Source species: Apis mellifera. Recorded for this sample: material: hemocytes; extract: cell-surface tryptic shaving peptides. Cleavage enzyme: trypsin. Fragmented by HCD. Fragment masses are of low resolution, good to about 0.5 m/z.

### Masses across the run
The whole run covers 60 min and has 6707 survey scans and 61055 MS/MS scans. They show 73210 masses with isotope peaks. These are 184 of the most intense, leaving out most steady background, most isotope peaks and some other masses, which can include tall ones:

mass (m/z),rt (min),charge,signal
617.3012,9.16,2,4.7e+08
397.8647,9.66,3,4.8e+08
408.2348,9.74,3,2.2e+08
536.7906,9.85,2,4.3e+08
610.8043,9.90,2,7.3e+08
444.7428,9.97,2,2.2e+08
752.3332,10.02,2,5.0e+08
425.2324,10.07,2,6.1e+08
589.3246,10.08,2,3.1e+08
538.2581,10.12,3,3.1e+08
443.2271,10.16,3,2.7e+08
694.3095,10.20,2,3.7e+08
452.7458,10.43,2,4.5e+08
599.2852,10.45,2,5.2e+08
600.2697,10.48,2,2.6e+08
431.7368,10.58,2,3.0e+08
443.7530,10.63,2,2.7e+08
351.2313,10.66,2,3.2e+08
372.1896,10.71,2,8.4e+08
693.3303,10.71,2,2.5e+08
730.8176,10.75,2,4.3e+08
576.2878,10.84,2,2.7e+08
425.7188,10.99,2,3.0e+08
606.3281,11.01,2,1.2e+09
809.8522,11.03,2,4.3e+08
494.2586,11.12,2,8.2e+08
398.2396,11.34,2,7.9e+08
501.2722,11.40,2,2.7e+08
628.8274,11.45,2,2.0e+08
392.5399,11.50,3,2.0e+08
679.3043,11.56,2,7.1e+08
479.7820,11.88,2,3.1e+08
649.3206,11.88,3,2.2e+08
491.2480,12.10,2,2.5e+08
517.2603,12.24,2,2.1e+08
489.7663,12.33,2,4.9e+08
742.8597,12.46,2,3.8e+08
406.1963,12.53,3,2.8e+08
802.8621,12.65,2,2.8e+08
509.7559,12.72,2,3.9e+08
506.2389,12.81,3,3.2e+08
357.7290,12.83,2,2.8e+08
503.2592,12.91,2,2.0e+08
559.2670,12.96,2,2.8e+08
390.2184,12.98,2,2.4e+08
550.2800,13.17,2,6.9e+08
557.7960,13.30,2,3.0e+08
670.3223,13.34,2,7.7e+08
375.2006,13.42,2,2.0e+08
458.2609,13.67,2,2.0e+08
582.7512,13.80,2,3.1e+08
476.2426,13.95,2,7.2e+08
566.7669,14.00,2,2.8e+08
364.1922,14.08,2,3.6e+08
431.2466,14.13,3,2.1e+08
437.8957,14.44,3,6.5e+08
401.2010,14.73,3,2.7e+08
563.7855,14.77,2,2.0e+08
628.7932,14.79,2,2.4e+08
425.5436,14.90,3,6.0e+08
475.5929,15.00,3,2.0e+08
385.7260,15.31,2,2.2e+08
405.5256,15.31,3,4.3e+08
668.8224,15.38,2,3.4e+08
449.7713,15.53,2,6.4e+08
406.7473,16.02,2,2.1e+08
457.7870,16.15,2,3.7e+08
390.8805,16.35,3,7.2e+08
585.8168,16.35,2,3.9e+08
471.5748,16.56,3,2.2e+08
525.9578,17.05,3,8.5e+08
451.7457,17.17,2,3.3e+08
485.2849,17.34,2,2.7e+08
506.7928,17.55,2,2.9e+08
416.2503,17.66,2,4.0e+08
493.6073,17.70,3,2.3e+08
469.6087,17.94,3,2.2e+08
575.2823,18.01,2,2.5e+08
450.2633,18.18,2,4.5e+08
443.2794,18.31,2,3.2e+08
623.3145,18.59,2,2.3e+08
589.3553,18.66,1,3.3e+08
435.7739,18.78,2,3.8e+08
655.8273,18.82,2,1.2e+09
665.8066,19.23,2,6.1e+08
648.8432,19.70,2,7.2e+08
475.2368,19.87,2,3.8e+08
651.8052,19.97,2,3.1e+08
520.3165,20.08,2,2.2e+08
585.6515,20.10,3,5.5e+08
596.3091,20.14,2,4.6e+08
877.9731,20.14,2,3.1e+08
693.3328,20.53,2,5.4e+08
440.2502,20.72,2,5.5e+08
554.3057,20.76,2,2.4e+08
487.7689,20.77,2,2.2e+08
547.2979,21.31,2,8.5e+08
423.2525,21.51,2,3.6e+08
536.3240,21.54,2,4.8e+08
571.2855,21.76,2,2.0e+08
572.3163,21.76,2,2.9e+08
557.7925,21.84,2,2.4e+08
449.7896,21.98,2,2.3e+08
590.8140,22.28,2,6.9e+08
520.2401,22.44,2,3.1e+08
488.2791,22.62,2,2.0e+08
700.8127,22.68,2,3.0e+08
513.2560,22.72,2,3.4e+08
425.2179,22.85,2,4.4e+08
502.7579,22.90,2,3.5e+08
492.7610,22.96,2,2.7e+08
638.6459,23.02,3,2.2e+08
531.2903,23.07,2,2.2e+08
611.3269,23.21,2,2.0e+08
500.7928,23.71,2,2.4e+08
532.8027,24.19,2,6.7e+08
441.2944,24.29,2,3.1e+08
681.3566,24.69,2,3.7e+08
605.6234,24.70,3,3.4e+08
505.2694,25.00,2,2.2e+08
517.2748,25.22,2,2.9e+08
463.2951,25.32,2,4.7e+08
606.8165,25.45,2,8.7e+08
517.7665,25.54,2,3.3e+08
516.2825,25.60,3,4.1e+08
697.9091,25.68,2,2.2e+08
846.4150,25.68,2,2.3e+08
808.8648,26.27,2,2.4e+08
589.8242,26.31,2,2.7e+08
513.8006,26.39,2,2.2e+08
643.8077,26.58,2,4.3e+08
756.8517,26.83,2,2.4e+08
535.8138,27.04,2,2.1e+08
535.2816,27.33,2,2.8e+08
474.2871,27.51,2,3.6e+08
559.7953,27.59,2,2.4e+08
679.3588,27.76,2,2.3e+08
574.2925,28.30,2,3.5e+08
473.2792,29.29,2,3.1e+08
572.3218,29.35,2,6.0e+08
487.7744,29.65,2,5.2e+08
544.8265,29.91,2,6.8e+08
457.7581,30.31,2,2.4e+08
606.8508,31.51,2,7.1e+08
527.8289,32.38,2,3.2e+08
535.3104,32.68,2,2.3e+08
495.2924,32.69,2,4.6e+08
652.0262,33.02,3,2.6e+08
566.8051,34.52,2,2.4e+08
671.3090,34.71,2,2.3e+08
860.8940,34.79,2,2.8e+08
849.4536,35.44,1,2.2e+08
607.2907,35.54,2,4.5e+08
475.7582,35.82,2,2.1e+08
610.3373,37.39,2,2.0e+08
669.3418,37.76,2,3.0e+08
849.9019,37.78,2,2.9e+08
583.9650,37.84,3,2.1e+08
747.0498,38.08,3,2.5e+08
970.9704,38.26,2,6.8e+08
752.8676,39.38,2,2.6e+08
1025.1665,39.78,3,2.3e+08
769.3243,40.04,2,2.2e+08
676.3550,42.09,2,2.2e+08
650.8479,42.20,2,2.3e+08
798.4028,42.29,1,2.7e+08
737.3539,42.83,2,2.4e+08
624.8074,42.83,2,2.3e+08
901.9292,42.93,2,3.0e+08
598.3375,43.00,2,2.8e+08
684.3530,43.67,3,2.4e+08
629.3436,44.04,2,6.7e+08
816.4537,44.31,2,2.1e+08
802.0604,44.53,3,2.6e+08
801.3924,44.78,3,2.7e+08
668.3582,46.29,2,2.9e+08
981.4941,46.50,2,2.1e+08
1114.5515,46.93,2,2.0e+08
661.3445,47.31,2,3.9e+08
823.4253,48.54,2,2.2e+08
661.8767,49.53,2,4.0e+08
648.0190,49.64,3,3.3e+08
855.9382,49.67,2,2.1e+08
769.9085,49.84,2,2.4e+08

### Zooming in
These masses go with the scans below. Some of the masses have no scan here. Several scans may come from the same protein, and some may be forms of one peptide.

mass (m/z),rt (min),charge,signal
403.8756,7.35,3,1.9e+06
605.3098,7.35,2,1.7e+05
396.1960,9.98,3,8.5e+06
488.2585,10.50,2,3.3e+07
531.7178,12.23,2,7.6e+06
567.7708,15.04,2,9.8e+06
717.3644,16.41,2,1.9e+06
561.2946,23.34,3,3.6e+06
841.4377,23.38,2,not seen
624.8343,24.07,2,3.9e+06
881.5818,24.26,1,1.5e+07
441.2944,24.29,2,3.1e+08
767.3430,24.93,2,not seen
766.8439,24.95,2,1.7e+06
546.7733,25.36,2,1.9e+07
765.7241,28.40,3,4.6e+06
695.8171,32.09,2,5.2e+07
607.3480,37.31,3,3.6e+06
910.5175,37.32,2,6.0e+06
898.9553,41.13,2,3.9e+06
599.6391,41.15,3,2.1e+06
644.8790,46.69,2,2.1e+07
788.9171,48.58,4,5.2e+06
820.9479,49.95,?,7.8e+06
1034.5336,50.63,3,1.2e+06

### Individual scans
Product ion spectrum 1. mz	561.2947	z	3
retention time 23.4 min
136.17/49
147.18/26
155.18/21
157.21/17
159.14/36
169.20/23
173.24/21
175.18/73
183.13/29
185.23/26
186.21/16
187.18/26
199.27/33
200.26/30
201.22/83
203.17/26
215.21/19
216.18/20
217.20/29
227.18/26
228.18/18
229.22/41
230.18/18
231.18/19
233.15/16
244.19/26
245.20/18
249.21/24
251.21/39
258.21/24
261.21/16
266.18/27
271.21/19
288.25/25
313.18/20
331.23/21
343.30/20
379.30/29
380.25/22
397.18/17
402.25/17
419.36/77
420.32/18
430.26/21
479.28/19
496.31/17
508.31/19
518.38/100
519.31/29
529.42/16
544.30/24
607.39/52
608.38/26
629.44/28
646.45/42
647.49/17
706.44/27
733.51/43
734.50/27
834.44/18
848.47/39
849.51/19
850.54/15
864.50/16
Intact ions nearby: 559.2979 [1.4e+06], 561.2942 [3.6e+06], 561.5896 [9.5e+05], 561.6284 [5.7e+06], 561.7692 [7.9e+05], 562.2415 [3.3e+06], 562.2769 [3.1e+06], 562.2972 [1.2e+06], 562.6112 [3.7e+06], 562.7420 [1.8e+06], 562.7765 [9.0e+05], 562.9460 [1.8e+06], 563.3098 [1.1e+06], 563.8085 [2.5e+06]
Rank 1: VELHQVQDSQVMIR (prob. 0.99)
Protein: ER membrane protein complex subunit 3 (551505, A0A7M7RC33)
Peak assignments:
175.18	y1
288.25	y2
419.36	y3
518.38	y4
646.45	y5
733.51	y6
848.47	y7
229.22	b2
479.28	b4
607.39	b5
706.44	b6
834.44	b7
157.21	y1-H2O
271.21	y2-NH3
402.25	y3-NH3
629.44	y5-NH3
201.22	a2
420.32	y3+i
519.31	y4+i
608.38	b5+i
647.49	y5+i
734.50	y6+i
849.51	y7+i

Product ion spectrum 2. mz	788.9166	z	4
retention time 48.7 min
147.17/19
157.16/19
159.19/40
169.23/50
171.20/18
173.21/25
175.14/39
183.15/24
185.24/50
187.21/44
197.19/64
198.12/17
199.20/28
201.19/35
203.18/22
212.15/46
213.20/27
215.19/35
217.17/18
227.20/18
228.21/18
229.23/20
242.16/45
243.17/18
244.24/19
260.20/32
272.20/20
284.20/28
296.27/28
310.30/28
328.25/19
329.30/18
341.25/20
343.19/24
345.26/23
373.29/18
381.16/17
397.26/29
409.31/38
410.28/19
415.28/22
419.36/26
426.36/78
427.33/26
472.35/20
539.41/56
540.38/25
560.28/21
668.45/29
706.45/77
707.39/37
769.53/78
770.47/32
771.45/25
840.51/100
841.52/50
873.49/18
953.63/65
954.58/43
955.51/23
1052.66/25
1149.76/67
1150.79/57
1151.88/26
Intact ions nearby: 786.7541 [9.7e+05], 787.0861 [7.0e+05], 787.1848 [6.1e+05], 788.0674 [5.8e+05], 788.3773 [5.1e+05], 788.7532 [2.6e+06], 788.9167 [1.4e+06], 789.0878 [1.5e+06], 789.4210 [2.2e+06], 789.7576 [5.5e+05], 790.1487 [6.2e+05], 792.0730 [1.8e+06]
Rank 1: no peptide assigned

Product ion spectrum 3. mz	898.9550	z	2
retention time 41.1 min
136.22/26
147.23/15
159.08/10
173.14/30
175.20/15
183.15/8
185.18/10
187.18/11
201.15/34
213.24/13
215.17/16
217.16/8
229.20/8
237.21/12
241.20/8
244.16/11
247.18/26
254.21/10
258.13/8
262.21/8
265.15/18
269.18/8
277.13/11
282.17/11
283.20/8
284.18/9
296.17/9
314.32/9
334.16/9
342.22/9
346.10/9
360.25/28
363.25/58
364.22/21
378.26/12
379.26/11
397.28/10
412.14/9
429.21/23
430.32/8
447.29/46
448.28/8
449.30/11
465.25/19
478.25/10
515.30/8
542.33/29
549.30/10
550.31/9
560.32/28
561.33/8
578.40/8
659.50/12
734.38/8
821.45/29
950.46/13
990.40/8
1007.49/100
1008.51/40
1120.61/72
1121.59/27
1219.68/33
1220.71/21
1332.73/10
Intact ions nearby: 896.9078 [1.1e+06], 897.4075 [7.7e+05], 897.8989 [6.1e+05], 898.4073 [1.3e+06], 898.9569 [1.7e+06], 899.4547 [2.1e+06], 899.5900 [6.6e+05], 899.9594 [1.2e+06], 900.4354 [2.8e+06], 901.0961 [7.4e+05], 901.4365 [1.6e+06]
Rank 1: SIYTLVLGESNAADTSR (prob. 0.99)
Protein: ER membrane protein complex subunit 3 (551505, A0A7M7RC33)
Peak assignments:
175.20	y1
262.21	y2
363.25	y3
478.25	y4
549.30	y5
734.38	y7
821.45	y8
950.46	y9
1007.49	y10
1120.61	y11
1219.68	y12
1332.73	y13
201.15	b2
364.22	b3
465.25	b4
578.40	b5
244.16	y2-H2O
183.15	b2-H2O
447.29	b4-H2O
560.32	b5-H2O
659.50	b6-H2O
173.14	a2
136.22	imm(Y)
448.28	b4-H2O+i
561.33	b5-H2O+i
1008.51	y10+i
1121.59	y11+i
1220.71	y12+i

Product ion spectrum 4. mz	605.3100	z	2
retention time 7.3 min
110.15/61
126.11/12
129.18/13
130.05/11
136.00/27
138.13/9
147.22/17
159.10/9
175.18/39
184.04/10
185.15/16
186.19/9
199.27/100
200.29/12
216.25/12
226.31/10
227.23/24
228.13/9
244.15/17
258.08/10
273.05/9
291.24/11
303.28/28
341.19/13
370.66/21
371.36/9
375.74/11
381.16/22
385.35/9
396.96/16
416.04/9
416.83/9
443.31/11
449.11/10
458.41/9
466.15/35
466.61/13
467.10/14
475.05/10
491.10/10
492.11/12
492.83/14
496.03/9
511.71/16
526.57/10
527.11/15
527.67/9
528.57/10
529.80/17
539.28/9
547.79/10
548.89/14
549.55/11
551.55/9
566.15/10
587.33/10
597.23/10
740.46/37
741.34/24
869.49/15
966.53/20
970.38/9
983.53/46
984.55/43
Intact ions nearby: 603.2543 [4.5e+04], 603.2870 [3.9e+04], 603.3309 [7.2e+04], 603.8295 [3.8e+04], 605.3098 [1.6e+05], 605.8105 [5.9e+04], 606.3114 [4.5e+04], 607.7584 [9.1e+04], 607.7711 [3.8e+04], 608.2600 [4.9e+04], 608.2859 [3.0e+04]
Rank 1: IINEHHYQR (prob. 0.99)
Protein: Aldehyde dehydrogenase (LOC411822, A0A7M7SQ54)
Peak assignments:
175.18	y1
303.28	y2
466.15	y3
740.46	y5
869.49	y6
983.53	y7
548.89	y8²⁺
227.23	b2
341.19	b3
966.53	y7-NH3
199.27	a2
110.15	imm(H)
136.00	imm(Y)

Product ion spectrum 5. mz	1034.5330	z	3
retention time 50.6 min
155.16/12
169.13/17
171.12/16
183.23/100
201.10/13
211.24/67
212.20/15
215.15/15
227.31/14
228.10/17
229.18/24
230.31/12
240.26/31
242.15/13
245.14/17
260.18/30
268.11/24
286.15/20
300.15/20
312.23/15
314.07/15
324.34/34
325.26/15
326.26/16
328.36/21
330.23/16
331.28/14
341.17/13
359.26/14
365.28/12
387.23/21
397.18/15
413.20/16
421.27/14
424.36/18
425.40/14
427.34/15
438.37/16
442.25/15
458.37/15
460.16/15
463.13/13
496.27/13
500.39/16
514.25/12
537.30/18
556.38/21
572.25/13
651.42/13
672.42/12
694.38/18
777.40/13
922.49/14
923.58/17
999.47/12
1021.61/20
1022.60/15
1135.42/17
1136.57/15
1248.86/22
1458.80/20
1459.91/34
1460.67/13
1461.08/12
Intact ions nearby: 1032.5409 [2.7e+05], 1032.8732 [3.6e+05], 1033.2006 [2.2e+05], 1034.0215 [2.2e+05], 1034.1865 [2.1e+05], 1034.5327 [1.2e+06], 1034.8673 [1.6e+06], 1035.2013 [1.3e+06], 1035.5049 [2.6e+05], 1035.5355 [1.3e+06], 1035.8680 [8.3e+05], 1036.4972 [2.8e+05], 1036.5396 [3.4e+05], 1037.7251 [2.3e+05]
Rank 1: STDPVMQDEIFGPILPIINVNNAYEAIK (prob. 0.90)
Protein: Aldehyde dehydrogenase (LOC411822, A0A7M7SQ54)
Peak assignments:
260.18	y2
460.16	y4
312.23	y5²⁺
694.38	y6
922.49	y8
1021.61	y9
1135.42	y10
1248.86	y11
1458.80	y13
500.39	b5
242.15	y2-H2O
442.25	y4-H2O
171.12	b2-H2O
286.15	b3-H2O
1022.60	y9+i
1136.57	y10+i

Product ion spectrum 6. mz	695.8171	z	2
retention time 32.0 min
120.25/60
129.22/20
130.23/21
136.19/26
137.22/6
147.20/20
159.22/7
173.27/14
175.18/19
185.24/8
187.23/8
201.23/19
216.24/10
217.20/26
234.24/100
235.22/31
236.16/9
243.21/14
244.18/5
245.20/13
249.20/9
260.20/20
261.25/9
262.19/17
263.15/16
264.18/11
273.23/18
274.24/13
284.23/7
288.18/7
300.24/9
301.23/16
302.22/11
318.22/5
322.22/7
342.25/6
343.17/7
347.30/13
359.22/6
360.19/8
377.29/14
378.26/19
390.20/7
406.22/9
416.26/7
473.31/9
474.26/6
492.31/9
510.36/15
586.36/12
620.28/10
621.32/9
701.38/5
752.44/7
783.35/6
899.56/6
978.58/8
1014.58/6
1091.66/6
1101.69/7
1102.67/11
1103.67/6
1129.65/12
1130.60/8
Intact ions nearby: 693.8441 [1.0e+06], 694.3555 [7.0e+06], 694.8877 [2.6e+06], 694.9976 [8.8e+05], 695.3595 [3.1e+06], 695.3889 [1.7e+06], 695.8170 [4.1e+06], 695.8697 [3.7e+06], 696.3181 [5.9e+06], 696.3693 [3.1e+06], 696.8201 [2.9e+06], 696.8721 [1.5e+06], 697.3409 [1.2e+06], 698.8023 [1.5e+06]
Rank 1: unknown

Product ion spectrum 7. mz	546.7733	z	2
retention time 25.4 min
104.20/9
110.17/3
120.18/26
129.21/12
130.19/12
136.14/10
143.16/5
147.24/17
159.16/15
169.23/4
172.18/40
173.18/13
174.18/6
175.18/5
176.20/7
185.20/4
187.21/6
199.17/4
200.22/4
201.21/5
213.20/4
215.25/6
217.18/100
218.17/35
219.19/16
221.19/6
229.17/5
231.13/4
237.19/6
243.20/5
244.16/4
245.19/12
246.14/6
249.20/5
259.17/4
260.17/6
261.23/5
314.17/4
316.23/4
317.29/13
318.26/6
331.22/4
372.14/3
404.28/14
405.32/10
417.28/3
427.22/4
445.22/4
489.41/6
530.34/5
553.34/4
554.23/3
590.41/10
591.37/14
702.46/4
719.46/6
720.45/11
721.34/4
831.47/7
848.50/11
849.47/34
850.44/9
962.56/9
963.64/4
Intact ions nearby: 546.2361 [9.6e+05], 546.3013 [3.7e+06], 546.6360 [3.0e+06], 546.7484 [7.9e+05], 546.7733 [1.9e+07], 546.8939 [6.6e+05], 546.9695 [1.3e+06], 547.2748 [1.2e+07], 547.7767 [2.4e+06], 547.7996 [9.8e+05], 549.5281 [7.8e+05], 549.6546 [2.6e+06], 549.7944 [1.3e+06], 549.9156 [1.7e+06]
Rank 1: MIEEWSGIK (prob. 0.99)
Protein: ATP synthase F(0) complex subunit e, mitochondrial (551861, A0A7M7RB51)
Peak assignments:
147.24	y1
260.17	y2
317.29	y3
404.28	y4
590.41	y5
719.46	y6
848.50	y7
245.19	b2
129.21	y1-H2O
130.19	y1-NH3
243.20	y2-NH3
702.46	y6-NH3
831.47	y7-NH3
217.18	a2
159.16	imm(W)

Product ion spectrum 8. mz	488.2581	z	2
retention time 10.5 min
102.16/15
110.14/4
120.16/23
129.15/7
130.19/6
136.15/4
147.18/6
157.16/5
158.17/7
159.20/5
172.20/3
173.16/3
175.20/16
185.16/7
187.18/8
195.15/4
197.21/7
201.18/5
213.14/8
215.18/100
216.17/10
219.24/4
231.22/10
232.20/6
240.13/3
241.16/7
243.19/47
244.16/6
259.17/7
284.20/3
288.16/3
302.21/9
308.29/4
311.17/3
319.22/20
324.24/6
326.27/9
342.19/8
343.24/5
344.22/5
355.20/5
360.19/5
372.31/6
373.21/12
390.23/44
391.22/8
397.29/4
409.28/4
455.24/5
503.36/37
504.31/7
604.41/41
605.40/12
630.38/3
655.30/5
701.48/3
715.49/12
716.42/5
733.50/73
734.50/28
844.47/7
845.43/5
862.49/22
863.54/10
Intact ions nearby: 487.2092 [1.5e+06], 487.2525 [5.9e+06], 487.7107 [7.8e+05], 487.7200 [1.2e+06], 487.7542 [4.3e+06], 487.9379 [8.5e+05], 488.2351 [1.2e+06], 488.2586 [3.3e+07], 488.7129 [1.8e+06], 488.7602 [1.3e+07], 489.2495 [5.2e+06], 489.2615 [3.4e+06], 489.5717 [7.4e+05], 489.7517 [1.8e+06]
Rank 1: LEETLASGR (prob. 0.99)
Protein: Aldehyde dehydrogenase (LOC411822, A0A7M7SQ54)
Peak assignments:
175.20	y1
232.20	y2
319.22	y3
390.23	y4
503.36	y5
604.41	y6
733.50	y7
862.49	y8
243.19	b2
157.16	y1-H2O
158.17	y1-NH3
302.21	y3-NH3
373.21	y4-NH3
715.49	y7-H2O
844.47	y8-H2O
455.24	b4-H2O
215.18	a2
391.22	y4+i
504.31	y5+i
605.40	y6+i
734.50	y7+i
863.54	y8+i

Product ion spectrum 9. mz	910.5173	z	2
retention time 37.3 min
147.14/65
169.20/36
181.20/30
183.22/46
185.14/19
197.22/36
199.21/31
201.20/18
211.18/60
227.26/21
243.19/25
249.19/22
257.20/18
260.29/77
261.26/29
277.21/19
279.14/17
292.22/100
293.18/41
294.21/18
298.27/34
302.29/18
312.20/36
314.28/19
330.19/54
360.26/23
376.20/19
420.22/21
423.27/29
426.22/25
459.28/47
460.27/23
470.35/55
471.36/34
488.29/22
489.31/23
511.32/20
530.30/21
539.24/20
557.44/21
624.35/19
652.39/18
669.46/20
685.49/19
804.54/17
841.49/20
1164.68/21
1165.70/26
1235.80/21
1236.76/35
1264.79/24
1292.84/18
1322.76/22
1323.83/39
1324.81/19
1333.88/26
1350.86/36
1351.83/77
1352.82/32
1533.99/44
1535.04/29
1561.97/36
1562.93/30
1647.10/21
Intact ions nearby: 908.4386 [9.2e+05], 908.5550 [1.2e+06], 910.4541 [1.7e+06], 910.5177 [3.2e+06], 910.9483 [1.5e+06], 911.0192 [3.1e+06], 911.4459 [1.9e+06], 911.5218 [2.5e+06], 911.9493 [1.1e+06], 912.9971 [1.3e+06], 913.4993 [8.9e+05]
Rank 1: [Acetyl]-SSLEAGPRPVQVSPLIK (prob. 0.99)
Protein: ATP synthase F(0) complex subunit e, mitochondrial (551861, A0A7M7RB51)
Peak assignments:
147.14	y1
260.29	y2
470.35	y4
557.44	y5
330.19	b3
459.28	b4
530.30	b5
1164.68	b11
1350.86	b13
243.19	y2-NH3
199.21	b2-H2O
312.20	b3-H2O
302.29	a3
1322.76	a13

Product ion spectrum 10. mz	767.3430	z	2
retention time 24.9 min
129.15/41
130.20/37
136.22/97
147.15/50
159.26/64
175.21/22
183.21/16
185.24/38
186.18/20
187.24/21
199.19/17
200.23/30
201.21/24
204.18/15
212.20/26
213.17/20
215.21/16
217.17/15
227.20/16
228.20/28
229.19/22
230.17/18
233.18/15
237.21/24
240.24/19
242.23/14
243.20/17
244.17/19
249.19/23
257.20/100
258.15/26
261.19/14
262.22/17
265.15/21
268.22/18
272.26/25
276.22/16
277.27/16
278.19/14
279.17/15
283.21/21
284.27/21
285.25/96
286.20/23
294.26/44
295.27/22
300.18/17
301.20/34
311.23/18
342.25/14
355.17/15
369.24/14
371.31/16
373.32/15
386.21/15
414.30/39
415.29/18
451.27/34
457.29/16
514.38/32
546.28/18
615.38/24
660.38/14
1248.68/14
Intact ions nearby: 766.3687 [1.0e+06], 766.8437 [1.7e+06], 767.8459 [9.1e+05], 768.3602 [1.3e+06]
Rank 1: HFFNNEETGYFK picked at isotope +1 (prob. 0.99)
Protein: ER membrane protein complex subunit 3 (551505, A0A7M7RC33)
Peak assignments:
147.15	y1
294.26	y2
457.29	y3
514.38	y4
615.38	y5
1248.68	y10
285.25	b2
546.28	b4
660.38	b5
129.15	y1-H2O
276.22	y2-H2O
277.27	y2-NH3
414.30	b3-H2O
257.20	a2
136.22	imm(Y)

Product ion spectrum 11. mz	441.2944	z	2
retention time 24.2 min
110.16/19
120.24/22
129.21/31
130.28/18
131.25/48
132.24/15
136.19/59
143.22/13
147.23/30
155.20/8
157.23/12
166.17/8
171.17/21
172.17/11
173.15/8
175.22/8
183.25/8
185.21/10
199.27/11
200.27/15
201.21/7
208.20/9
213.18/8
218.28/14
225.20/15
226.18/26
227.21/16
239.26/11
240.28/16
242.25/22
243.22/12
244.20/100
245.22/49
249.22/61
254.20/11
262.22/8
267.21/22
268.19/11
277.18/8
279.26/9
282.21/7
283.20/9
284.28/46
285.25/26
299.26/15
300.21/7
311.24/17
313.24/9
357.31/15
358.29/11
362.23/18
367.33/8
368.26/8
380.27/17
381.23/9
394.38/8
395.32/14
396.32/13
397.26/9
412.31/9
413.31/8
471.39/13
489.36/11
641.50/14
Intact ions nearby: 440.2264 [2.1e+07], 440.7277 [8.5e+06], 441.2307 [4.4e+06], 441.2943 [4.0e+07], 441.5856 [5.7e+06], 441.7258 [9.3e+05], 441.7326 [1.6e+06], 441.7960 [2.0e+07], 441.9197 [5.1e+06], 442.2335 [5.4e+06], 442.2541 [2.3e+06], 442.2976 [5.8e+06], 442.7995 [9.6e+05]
Rank 1: LIANIIPK (prob. 0.95)
Protein: Aldehyde dehydrogenase (LOC411822, A0A7M7SQ54)
Peak assignments:
147.23	y1
244.20	y2
357.31	y3
412.31	b4
129.21	y1-H2O
226.18	y2-H2O
394.38	b4-H2O
199.27	a2

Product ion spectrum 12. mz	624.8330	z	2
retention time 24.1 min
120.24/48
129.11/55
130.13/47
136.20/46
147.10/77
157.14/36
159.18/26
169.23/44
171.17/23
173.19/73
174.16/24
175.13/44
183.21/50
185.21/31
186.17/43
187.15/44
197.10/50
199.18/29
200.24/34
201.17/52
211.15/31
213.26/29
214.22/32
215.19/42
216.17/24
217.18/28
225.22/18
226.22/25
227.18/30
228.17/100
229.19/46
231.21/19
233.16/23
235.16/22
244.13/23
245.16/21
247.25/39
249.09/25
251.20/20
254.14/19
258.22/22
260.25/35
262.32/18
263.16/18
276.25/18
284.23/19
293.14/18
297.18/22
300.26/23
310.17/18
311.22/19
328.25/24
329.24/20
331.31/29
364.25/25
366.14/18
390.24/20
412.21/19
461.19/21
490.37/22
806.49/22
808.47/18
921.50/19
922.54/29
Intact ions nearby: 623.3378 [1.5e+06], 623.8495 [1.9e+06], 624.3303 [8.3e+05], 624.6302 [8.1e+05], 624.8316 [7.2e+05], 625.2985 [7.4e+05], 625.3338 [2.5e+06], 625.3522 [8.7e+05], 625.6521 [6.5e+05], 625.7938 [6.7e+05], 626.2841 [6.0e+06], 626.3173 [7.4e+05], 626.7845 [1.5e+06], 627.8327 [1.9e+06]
Rank 1: INVNNAYEAIK (prob. 0.99)
Protein: Aldehyde dehydrogenase (LOC411822, A0A7M7SQ54)
Peak assignments:
147.10	y1
260.25	y2
331.31	y3
808.47	y7
922.54	y8
228.17	b2
129.11	y1-H2O
211.15	b2-NH3
310.17	b3-NH3
200.24	a2
136.20	imm(Y)

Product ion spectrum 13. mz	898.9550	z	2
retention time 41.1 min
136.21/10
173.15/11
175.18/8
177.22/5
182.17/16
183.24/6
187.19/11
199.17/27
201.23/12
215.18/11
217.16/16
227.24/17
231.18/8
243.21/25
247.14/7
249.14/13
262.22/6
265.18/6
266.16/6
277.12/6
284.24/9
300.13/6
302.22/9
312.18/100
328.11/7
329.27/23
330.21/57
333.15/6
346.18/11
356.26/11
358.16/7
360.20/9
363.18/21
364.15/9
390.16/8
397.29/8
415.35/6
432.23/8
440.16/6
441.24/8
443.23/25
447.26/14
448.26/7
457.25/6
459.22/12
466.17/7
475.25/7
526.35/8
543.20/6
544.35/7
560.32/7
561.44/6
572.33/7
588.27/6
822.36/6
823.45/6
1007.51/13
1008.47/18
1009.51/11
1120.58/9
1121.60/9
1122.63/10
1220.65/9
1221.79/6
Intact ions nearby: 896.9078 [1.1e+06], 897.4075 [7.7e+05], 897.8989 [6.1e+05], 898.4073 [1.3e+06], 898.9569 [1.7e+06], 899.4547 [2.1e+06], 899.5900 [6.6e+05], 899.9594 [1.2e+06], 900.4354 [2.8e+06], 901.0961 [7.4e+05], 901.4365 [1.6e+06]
Same precursor as scan 3 and at about the same time. Recurring here: that scan's b2, y1, y2, y3, y10 and y11.
Rank 1: SIYTLVLGESNAADTSR (prob. 0.90)
Protein: ER membrane protein complex subunit 3 (551505, A0A7M7RC33)
Peak assignments:
175.18	y1
262.22	y2
363.18	y3
1007.51	y10
1120.58	y11
201.23	b2
447.26	b4-H2O
560.32	b5-H2O
173.15	a2
346.18	b3-H2O or y3-NH3
136.21	imm(Y)

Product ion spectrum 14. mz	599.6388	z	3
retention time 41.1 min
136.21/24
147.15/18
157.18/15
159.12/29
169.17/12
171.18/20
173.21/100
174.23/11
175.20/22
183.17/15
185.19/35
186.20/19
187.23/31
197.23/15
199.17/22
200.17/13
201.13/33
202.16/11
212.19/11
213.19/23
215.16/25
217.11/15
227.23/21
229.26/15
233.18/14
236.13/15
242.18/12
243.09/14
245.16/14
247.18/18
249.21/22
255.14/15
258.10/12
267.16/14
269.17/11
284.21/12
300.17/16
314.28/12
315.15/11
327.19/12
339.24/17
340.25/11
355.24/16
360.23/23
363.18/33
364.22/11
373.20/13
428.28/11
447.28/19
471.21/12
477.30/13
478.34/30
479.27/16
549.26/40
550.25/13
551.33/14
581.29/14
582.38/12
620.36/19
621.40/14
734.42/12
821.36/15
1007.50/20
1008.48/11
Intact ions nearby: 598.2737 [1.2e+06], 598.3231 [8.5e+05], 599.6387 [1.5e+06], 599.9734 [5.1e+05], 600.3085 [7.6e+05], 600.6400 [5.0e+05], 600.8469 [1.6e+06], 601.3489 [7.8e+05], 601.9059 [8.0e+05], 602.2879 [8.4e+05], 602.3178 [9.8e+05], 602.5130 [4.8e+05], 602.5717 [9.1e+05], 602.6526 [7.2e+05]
The same neutral mass as scan 3, at another charge and at about the same time. The peaks in common include scan 3's b2, y1, y3, y4, y5, y7, y8 and y10.
Rank 1: SIYTLVLGESNAADTSR (prob. 0.99)
Protein: ER membrane protein complex subunit 3 (551505, A0A7M7RC33)
Peak assignments:
175.20	y1
363.18	y3
478.34	y4
549.26	y5
620.36	y6
734.42	y7
821.36	y8
1007.50	y10
201.13	b2
157.18	y1-H2O
245.16	y2-NH3
183.17	b2-H2O
447.28	b4-H2O
173.21	a2
136.21	imm(Y)
550.25	y5+i
1008.48	y10+i

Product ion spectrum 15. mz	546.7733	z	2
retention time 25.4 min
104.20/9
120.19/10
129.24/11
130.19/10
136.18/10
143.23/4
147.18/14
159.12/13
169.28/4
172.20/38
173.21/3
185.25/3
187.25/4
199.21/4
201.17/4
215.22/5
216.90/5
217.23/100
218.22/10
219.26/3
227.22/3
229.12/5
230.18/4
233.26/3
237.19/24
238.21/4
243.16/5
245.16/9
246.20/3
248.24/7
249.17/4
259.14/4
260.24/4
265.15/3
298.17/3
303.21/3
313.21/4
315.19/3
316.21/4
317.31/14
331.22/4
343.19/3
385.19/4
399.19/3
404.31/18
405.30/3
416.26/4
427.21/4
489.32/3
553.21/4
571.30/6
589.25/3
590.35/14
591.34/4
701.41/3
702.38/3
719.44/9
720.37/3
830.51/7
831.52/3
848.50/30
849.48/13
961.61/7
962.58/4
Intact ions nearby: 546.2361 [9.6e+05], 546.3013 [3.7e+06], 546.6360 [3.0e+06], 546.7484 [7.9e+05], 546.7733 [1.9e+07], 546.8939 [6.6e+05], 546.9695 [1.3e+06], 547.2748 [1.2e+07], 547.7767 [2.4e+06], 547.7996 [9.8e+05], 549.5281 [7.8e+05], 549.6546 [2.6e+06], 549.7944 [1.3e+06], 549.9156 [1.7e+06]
The same precursor as scan 7 and at about the same time. Shared peaks include that scan's b2, y1, y2, y3, y4, y5, y6 and y7.
Rank 1: MIEEWSGIK (prob. 0.99)
Protein: ATP synthase F(0) complex subunit e, mitochondrial (551861, A0A7M7RB51)
Peak assignments:
147.18	y1
260.24	y2
317.31	y3
404.31	y4
590.35	y5
719.44	y6
848.50	y7
961.61	y8
245.16	b2
129.24	y1-H2O
701.41	y6-H2O
702.38	y6-NH3
830.51	y7-H2O
227.22	b2-H2O
217.23	a2
159.12	imm(W)
405.30	y4+i
591.34	y5+i
720.37	y6+i
849.48	y7+i
962.58	y8+i

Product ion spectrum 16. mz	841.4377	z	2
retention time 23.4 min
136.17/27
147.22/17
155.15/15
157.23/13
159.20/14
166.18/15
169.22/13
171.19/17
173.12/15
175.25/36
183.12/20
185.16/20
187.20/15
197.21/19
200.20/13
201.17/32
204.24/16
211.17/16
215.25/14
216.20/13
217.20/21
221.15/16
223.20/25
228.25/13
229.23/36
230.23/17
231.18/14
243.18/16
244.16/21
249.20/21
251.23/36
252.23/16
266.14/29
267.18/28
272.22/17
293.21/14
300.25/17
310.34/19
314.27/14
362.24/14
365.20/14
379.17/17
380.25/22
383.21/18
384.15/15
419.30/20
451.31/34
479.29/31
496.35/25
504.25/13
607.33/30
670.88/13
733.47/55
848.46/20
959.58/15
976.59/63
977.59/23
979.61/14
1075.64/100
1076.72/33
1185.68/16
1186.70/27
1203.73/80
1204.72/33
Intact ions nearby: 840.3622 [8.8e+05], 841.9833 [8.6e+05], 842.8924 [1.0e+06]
Same neutral mass as scan 1, at another charge and at about the same time. Recurring here: scan 1's b2, b4, b5, y1, y3, y6 and y7.
Rank 1: VELHQVQDSQVMIR (prob. 0.99)
Protein: ER membrane protein complex subunit 3 (551505, A0A7M7RC33)
Peak assignments:
175.25	y1
419.30	y3
733.47	y6
848.46	y7
976.59	y8
1075.64	y9
1203.73	y10
670.88	y11²⁺
229.23	b2
479.29	b4
607.33	b5
157.23	y1-H2O
959.58	y8-NH3
1185.68	y10-H2O
1186.70	y10-NH3
211.17	b2-H2O
201.17	a2
314.27	a3
451.31	a4
977.59	y8+i
1076.72	y9+i
1204.72	y10+i

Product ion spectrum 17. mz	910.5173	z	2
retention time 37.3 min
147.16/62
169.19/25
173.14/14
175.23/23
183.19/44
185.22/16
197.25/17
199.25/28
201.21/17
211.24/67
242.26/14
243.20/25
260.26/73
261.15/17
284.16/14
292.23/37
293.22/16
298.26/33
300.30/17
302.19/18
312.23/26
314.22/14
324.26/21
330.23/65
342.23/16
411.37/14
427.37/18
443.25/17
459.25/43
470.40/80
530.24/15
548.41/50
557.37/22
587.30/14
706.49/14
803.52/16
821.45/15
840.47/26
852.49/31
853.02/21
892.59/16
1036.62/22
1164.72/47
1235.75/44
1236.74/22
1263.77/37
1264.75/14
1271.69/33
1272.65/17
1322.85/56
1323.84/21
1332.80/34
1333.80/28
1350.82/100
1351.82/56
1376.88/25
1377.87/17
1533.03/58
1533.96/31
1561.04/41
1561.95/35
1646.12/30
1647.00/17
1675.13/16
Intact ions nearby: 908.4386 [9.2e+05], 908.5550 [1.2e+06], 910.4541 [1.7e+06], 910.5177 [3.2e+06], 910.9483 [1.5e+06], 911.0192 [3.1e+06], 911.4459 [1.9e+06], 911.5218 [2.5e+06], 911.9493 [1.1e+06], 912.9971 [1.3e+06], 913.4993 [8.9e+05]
The same precursor as scan 9 and at about the same time. Shared peaks include scan 9's b4, b5, b11, b13, y1, y2, y4 and y5.
Rank 1: [Acetyl]-SSLEAGPRPVQVSPLIK (prob. 0.99)
Protein: ATP synthase F(0) complex subunit e, mitochondrial (551861, A0A7M7RB51)
Peak assignments:
147.16	y1
260.26	y2
470.40	y4
557.37	y5
330.23	b3
459.25	b4
530.24	b5
587.30	b6
840.47	b8
1036.62	b10
1164.72	b11
1263.77	b12
1350.82	b13
1561.04	b15
242.26	y2-H2O
243.20	y2-NH3
199.25	b2-H2O
312.23	b3-H2O
1332.80	b13-H2O
302.19	a3
1264.75	b12+i
1333.80	b13-H2O+i
1351.82	b13+i
1561.95	b15+i

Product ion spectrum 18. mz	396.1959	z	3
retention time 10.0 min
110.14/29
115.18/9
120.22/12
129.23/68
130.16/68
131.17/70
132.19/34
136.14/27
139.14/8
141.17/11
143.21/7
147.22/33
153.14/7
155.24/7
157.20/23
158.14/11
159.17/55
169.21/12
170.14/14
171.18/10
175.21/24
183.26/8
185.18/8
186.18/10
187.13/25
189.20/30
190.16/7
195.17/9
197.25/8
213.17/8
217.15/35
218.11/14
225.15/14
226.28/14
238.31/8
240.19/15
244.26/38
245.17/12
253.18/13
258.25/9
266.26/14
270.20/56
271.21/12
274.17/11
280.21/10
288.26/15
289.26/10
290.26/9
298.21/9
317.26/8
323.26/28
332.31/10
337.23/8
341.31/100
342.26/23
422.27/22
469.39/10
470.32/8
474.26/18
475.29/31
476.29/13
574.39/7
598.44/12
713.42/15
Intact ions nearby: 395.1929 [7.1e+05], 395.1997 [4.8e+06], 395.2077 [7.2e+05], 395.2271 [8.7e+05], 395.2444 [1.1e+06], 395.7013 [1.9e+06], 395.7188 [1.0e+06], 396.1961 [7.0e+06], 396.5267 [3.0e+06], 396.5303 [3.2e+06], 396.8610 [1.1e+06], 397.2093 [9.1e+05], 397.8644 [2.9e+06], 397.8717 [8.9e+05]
Rank 1: EWSADEKPPK (prob. 0.99)
Protein: Aldehyde dehydrogenase (LOC411822, A0A7M7SQ54)
Peak assignments:
147.22	y1
244.26	y2
341.31	y3
469.39	y4
598.44	y5
713.42	y6
474.26	b4
129.23	y1-H2O
226.28	y2-H2O
323.26	y3-H2O
298.21	b2-H2O
288.26	a2
159.17	imm(W)

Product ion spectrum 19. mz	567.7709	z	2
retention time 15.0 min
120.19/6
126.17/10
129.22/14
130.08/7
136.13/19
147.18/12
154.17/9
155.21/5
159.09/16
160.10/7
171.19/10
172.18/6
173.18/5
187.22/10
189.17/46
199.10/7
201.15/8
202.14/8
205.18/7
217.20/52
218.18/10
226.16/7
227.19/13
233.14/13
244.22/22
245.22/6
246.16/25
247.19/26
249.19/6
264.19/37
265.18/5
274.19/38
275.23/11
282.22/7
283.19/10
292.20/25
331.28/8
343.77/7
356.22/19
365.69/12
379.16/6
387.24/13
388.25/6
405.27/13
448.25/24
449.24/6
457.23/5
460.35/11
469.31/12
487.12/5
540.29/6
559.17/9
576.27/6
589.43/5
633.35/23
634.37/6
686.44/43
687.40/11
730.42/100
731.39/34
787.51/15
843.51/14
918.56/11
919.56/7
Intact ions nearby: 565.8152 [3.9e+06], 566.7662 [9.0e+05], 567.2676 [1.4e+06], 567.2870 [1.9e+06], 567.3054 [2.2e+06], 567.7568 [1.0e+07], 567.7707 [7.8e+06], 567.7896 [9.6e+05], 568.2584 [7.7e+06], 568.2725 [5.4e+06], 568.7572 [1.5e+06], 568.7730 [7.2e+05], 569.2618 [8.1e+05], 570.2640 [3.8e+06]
Rank 1: SEMTPEELAK (prob. 0.99)
Protein: Small nuclear ribonucleoprotein Sm D2 (LOC414039, A0A7M7RA10)
Peak assignments:
147.18	y1
331.28	y3
460.35	y4
589.43	y5
686.44	y6
343.77	y6²⁺
787.51	y7
918.56	y8
217.20	b2
129.22	y1-H2O
201.15	y2-NH3
199.10	b2-H2O
189.17	a2
559.17	precursor-H2O²⁺
687.40	y6+i
919.56	y8+i

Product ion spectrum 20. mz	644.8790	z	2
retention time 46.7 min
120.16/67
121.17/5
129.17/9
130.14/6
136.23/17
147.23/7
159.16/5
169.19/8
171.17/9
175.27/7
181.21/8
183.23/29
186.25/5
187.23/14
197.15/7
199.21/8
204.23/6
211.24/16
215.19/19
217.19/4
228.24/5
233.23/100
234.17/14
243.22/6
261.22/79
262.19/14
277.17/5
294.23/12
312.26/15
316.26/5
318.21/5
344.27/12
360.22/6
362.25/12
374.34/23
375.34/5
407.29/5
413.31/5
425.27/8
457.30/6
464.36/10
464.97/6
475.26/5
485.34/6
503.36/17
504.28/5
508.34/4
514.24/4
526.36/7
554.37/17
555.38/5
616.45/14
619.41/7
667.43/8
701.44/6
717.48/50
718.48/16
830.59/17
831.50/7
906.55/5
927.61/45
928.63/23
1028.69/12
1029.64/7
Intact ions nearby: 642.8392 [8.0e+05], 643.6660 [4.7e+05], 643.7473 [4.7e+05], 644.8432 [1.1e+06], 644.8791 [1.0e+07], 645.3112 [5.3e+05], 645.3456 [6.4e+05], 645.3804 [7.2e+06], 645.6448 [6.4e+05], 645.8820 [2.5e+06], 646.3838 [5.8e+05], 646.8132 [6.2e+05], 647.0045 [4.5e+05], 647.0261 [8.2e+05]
Rank 1: FLTPITLELGGK (prob. 0.99)
Protein: Aldehyde dehydrogenase (LOC411822, A0A7M7SQ54)
Peak assignments:
147.23	y1
204.23	y2
374.34	y4
503.36	y5
616.45	y6
717.48	y7
830.59	y8
927.61	y9
464.36	y9²⁺
362.25	b3
129.17	y1-H2O
186.25	y2-H2O
187.23	y2-NH3
485.34	y5-H2O
344.27	b3-H2O
554.37	b5-H2O
233.23	a2
261.22	y3 or b2
1028.69	y10 or b9
375.34	y4+i
504.28	y5+i
718.48	y7+i
831.50	y8+i
928.63	y9+i

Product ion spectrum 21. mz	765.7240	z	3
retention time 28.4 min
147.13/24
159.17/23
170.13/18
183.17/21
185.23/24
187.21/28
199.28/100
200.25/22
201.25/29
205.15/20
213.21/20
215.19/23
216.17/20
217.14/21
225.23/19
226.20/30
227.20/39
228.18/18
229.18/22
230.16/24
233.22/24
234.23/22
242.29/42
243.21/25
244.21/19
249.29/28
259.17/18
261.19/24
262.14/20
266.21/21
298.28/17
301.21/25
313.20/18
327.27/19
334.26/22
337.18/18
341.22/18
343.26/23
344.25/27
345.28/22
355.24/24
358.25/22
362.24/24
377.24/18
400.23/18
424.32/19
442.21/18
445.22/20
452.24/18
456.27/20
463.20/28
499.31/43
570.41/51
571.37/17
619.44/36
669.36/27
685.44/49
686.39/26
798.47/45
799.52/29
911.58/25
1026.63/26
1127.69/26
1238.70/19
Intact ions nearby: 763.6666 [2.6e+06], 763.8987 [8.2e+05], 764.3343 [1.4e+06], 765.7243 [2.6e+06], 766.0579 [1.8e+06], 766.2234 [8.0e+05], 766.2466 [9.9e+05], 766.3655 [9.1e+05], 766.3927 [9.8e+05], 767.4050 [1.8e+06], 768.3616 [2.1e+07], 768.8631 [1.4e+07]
Rank 1: unassigned

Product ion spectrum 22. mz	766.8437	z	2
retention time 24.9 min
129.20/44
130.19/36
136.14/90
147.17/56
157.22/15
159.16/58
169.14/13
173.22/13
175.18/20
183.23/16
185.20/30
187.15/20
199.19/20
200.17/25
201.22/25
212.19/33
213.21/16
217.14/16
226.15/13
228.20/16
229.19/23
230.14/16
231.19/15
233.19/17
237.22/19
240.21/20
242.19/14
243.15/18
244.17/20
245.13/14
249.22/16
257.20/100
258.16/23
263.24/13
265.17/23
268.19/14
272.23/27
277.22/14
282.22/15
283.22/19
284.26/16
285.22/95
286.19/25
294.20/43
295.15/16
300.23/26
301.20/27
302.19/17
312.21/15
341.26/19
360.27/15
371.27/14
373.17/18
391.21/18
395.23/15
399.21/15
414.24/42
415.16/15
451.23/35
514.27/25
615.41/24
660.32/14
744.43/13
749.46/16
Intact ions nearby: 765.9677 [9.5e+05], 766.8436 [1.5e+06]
Rank 1: HFFNNEETGYFK (prob. 0.99)
Protein: ER membrane protein complex subunit 3 (551505, A0A7M7RC33)
Peak assignments:
147.17	y1
294.20	y2
514.27	y4
615.41	y5
744.43	y6
285.22	b2
660.32	b5
129.20	y1-H2O
277.22	y2-NH3
414.24	b3-H2O
257.20	a2
136.14	imm(Y)
415.16	b3-H2O+i

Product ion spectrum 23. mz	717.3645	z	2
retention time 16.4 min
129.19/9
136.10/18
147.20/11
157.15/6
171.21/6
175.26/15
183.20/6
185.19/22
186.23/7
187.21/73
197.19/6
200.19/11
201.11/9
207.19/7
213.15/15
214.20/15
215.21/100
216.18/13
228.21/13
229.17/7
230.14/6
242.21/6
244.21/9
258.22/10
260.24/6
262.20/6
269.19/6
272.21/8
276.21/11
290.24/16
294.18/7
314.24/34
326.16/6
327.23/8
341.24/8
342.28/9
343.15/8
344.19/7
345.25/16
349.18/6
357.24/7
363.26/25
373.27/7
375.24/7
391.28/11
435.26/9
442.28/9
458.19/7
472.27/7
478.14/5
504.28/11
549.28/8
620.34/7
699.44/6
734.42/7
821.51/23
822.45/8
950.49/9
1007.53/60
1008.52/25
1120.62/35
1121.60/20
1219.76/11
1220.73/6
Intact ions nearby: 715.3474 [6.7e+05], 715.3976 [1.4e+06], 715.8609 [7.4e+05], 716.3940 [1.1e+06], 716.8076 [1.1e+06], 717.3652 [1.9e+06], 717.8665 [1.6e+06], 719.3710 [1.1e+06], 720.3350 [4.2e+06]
Relative to scan 14, this peptide measures about 363.18 Da lighter. Shared peaks include that scan's y1, y3, y5, y6, y7, y8 and y10.
Rank 1: TLVLGESNAADTSR (prob. 0.99)
Protein: ER membrane protein complex subunit 3 (551505, A0A7M7RC33)
Peak assignments:
175.26	y1
262.20	y2
363.26	y3
549.28	y5
620.34	y6
734.42	y7
821.51	y8
950.49	y9
1007.53	y10
504.28	y10²⁺
1120.62	y11
1219.76	y12
215.21	b2
314.24	b3
157.15	y1-H2O
244.21	y2-H2O
345.25	y3-H2O
197.19	b2-H2O
187.21	a2
822.45	y8+i
1008.52	y10+i
1121.60	y11+i
1220.73	y12+i

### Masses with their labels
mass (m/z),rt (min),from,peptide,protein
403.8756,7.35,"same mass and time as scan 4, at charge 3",IINEHHYQR,Aldehyde dehydrogenase (A0A7M7SQ54)
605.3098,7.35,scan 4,IINEHHYQR,Aldehyde dehydrogenase (A0A7M7SQ54)
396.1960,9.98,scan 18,EWSADEKPPK,Aldehyde dehydrogenase (A0A7M7SQ54)
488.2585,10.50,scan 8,LEETLASGR,Aldehyde dehydrogenase (A0A7M7SQ54)
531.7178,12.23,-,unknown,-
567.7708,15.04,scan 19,SEMTPEELAK,Small nuclear ribonucleoprotein Sm D2 (A0A7M7RA10)
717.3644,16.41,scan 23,TLVLGESNAADTSR,ER membrane protein complex subunit 3 (A0A7M7RC33)
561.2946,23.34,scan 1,VELHQVQDSQVMIR,ER membrane protein complex subunit 3 (A0A7M7RC33)
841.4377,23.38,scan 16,VELHQVQDSQVMIR,ER membrane protein complex subunit 3 (A0A7M7RC33)
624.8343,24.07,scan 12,INVNNAYEAIK,Aldehyde dehydrogenase (A0A7M7SQ54)
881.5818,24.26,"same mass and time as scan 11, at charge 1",LIANIIPK,Aldehyde dehydrogenase (A0A7M7SQ54)
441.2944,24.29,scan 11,LIANIIPK,Aldehyde dehydrogenase (A0A7M7SQ54)
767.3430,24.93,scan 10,HFFNNEETGYFK picked at isotope +1,ER membrane protein complex subunit 3 (A0A7M7RC33)
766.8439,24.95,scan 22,HFFNNEETGYFK,ER membrane protein complex subunit 3 (A0A7M7RC33)
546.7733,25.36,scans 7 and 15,MIEEWSGIK,"ATP synthase F(0) complex subunit e, mitochondrial (A0A7M7RB51)"
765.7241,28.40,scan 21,unknown,-
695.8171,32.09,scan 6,unknown,-
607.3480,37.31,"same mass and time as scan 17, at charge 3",[Acetyl]-SSLEAGPRPVQVSPLIK,"ATP synthase F(0) complex subunit e, mitochondrial (A0A7M7RB51)"
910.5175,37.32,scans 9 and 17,[Acetyl]-SSLEAGPRPVQVSPLIK,"ATP synthase F(0) complex subunit e, mitochondrial (A0A7M7RB51)"
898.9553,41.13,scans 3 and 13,SIYTLVLGESNAADTSR,ER membrane protein complex subunit 3 (A0A7M7RC33)
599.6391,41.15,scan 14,SIYTLVLGESNAADTSR,ER membrane protein complex subunit 3 (A0A7M7RC33)
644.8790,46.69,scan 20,FLTPITLELGGK,Aldehyde dehydrogenase (A0A7M7SQ54)
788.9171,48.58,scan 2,unknown,-
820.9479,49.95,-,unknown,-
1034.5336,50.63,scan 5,STDPVMQDEIFGPILPIINVNNAYEAIK,Aldehyde dehydrogenase (A0A7M7SQ54)

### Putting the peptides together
- Scans 1, 3, 10, 13, 14, 16, 22 and 23: 4 peptides of ER membrane protein complex subunit 3 (551505, A0A7M7RC33). These scans cover residues 42-55, 76-87 and 179-195 of its 252 residues.
- Scans 4, 5, 8, 11, 12, 18 and 20: 7 peptides of Aldehyde dehydrogenase (LOC411822, A0A7M7SQ54). These scans cover residues 128-137, 197-204, 251-262, 333-341, 374-401 and 484-492 of its 554 residues.
- Scans 7, 9, 15 and 17: 2 peptides of ATP synthase F(0) complex subunit e, mitochondrial (551861, A0A7M7RB51). These scans cover residues 2-18 and 75-83 of its 84 residues.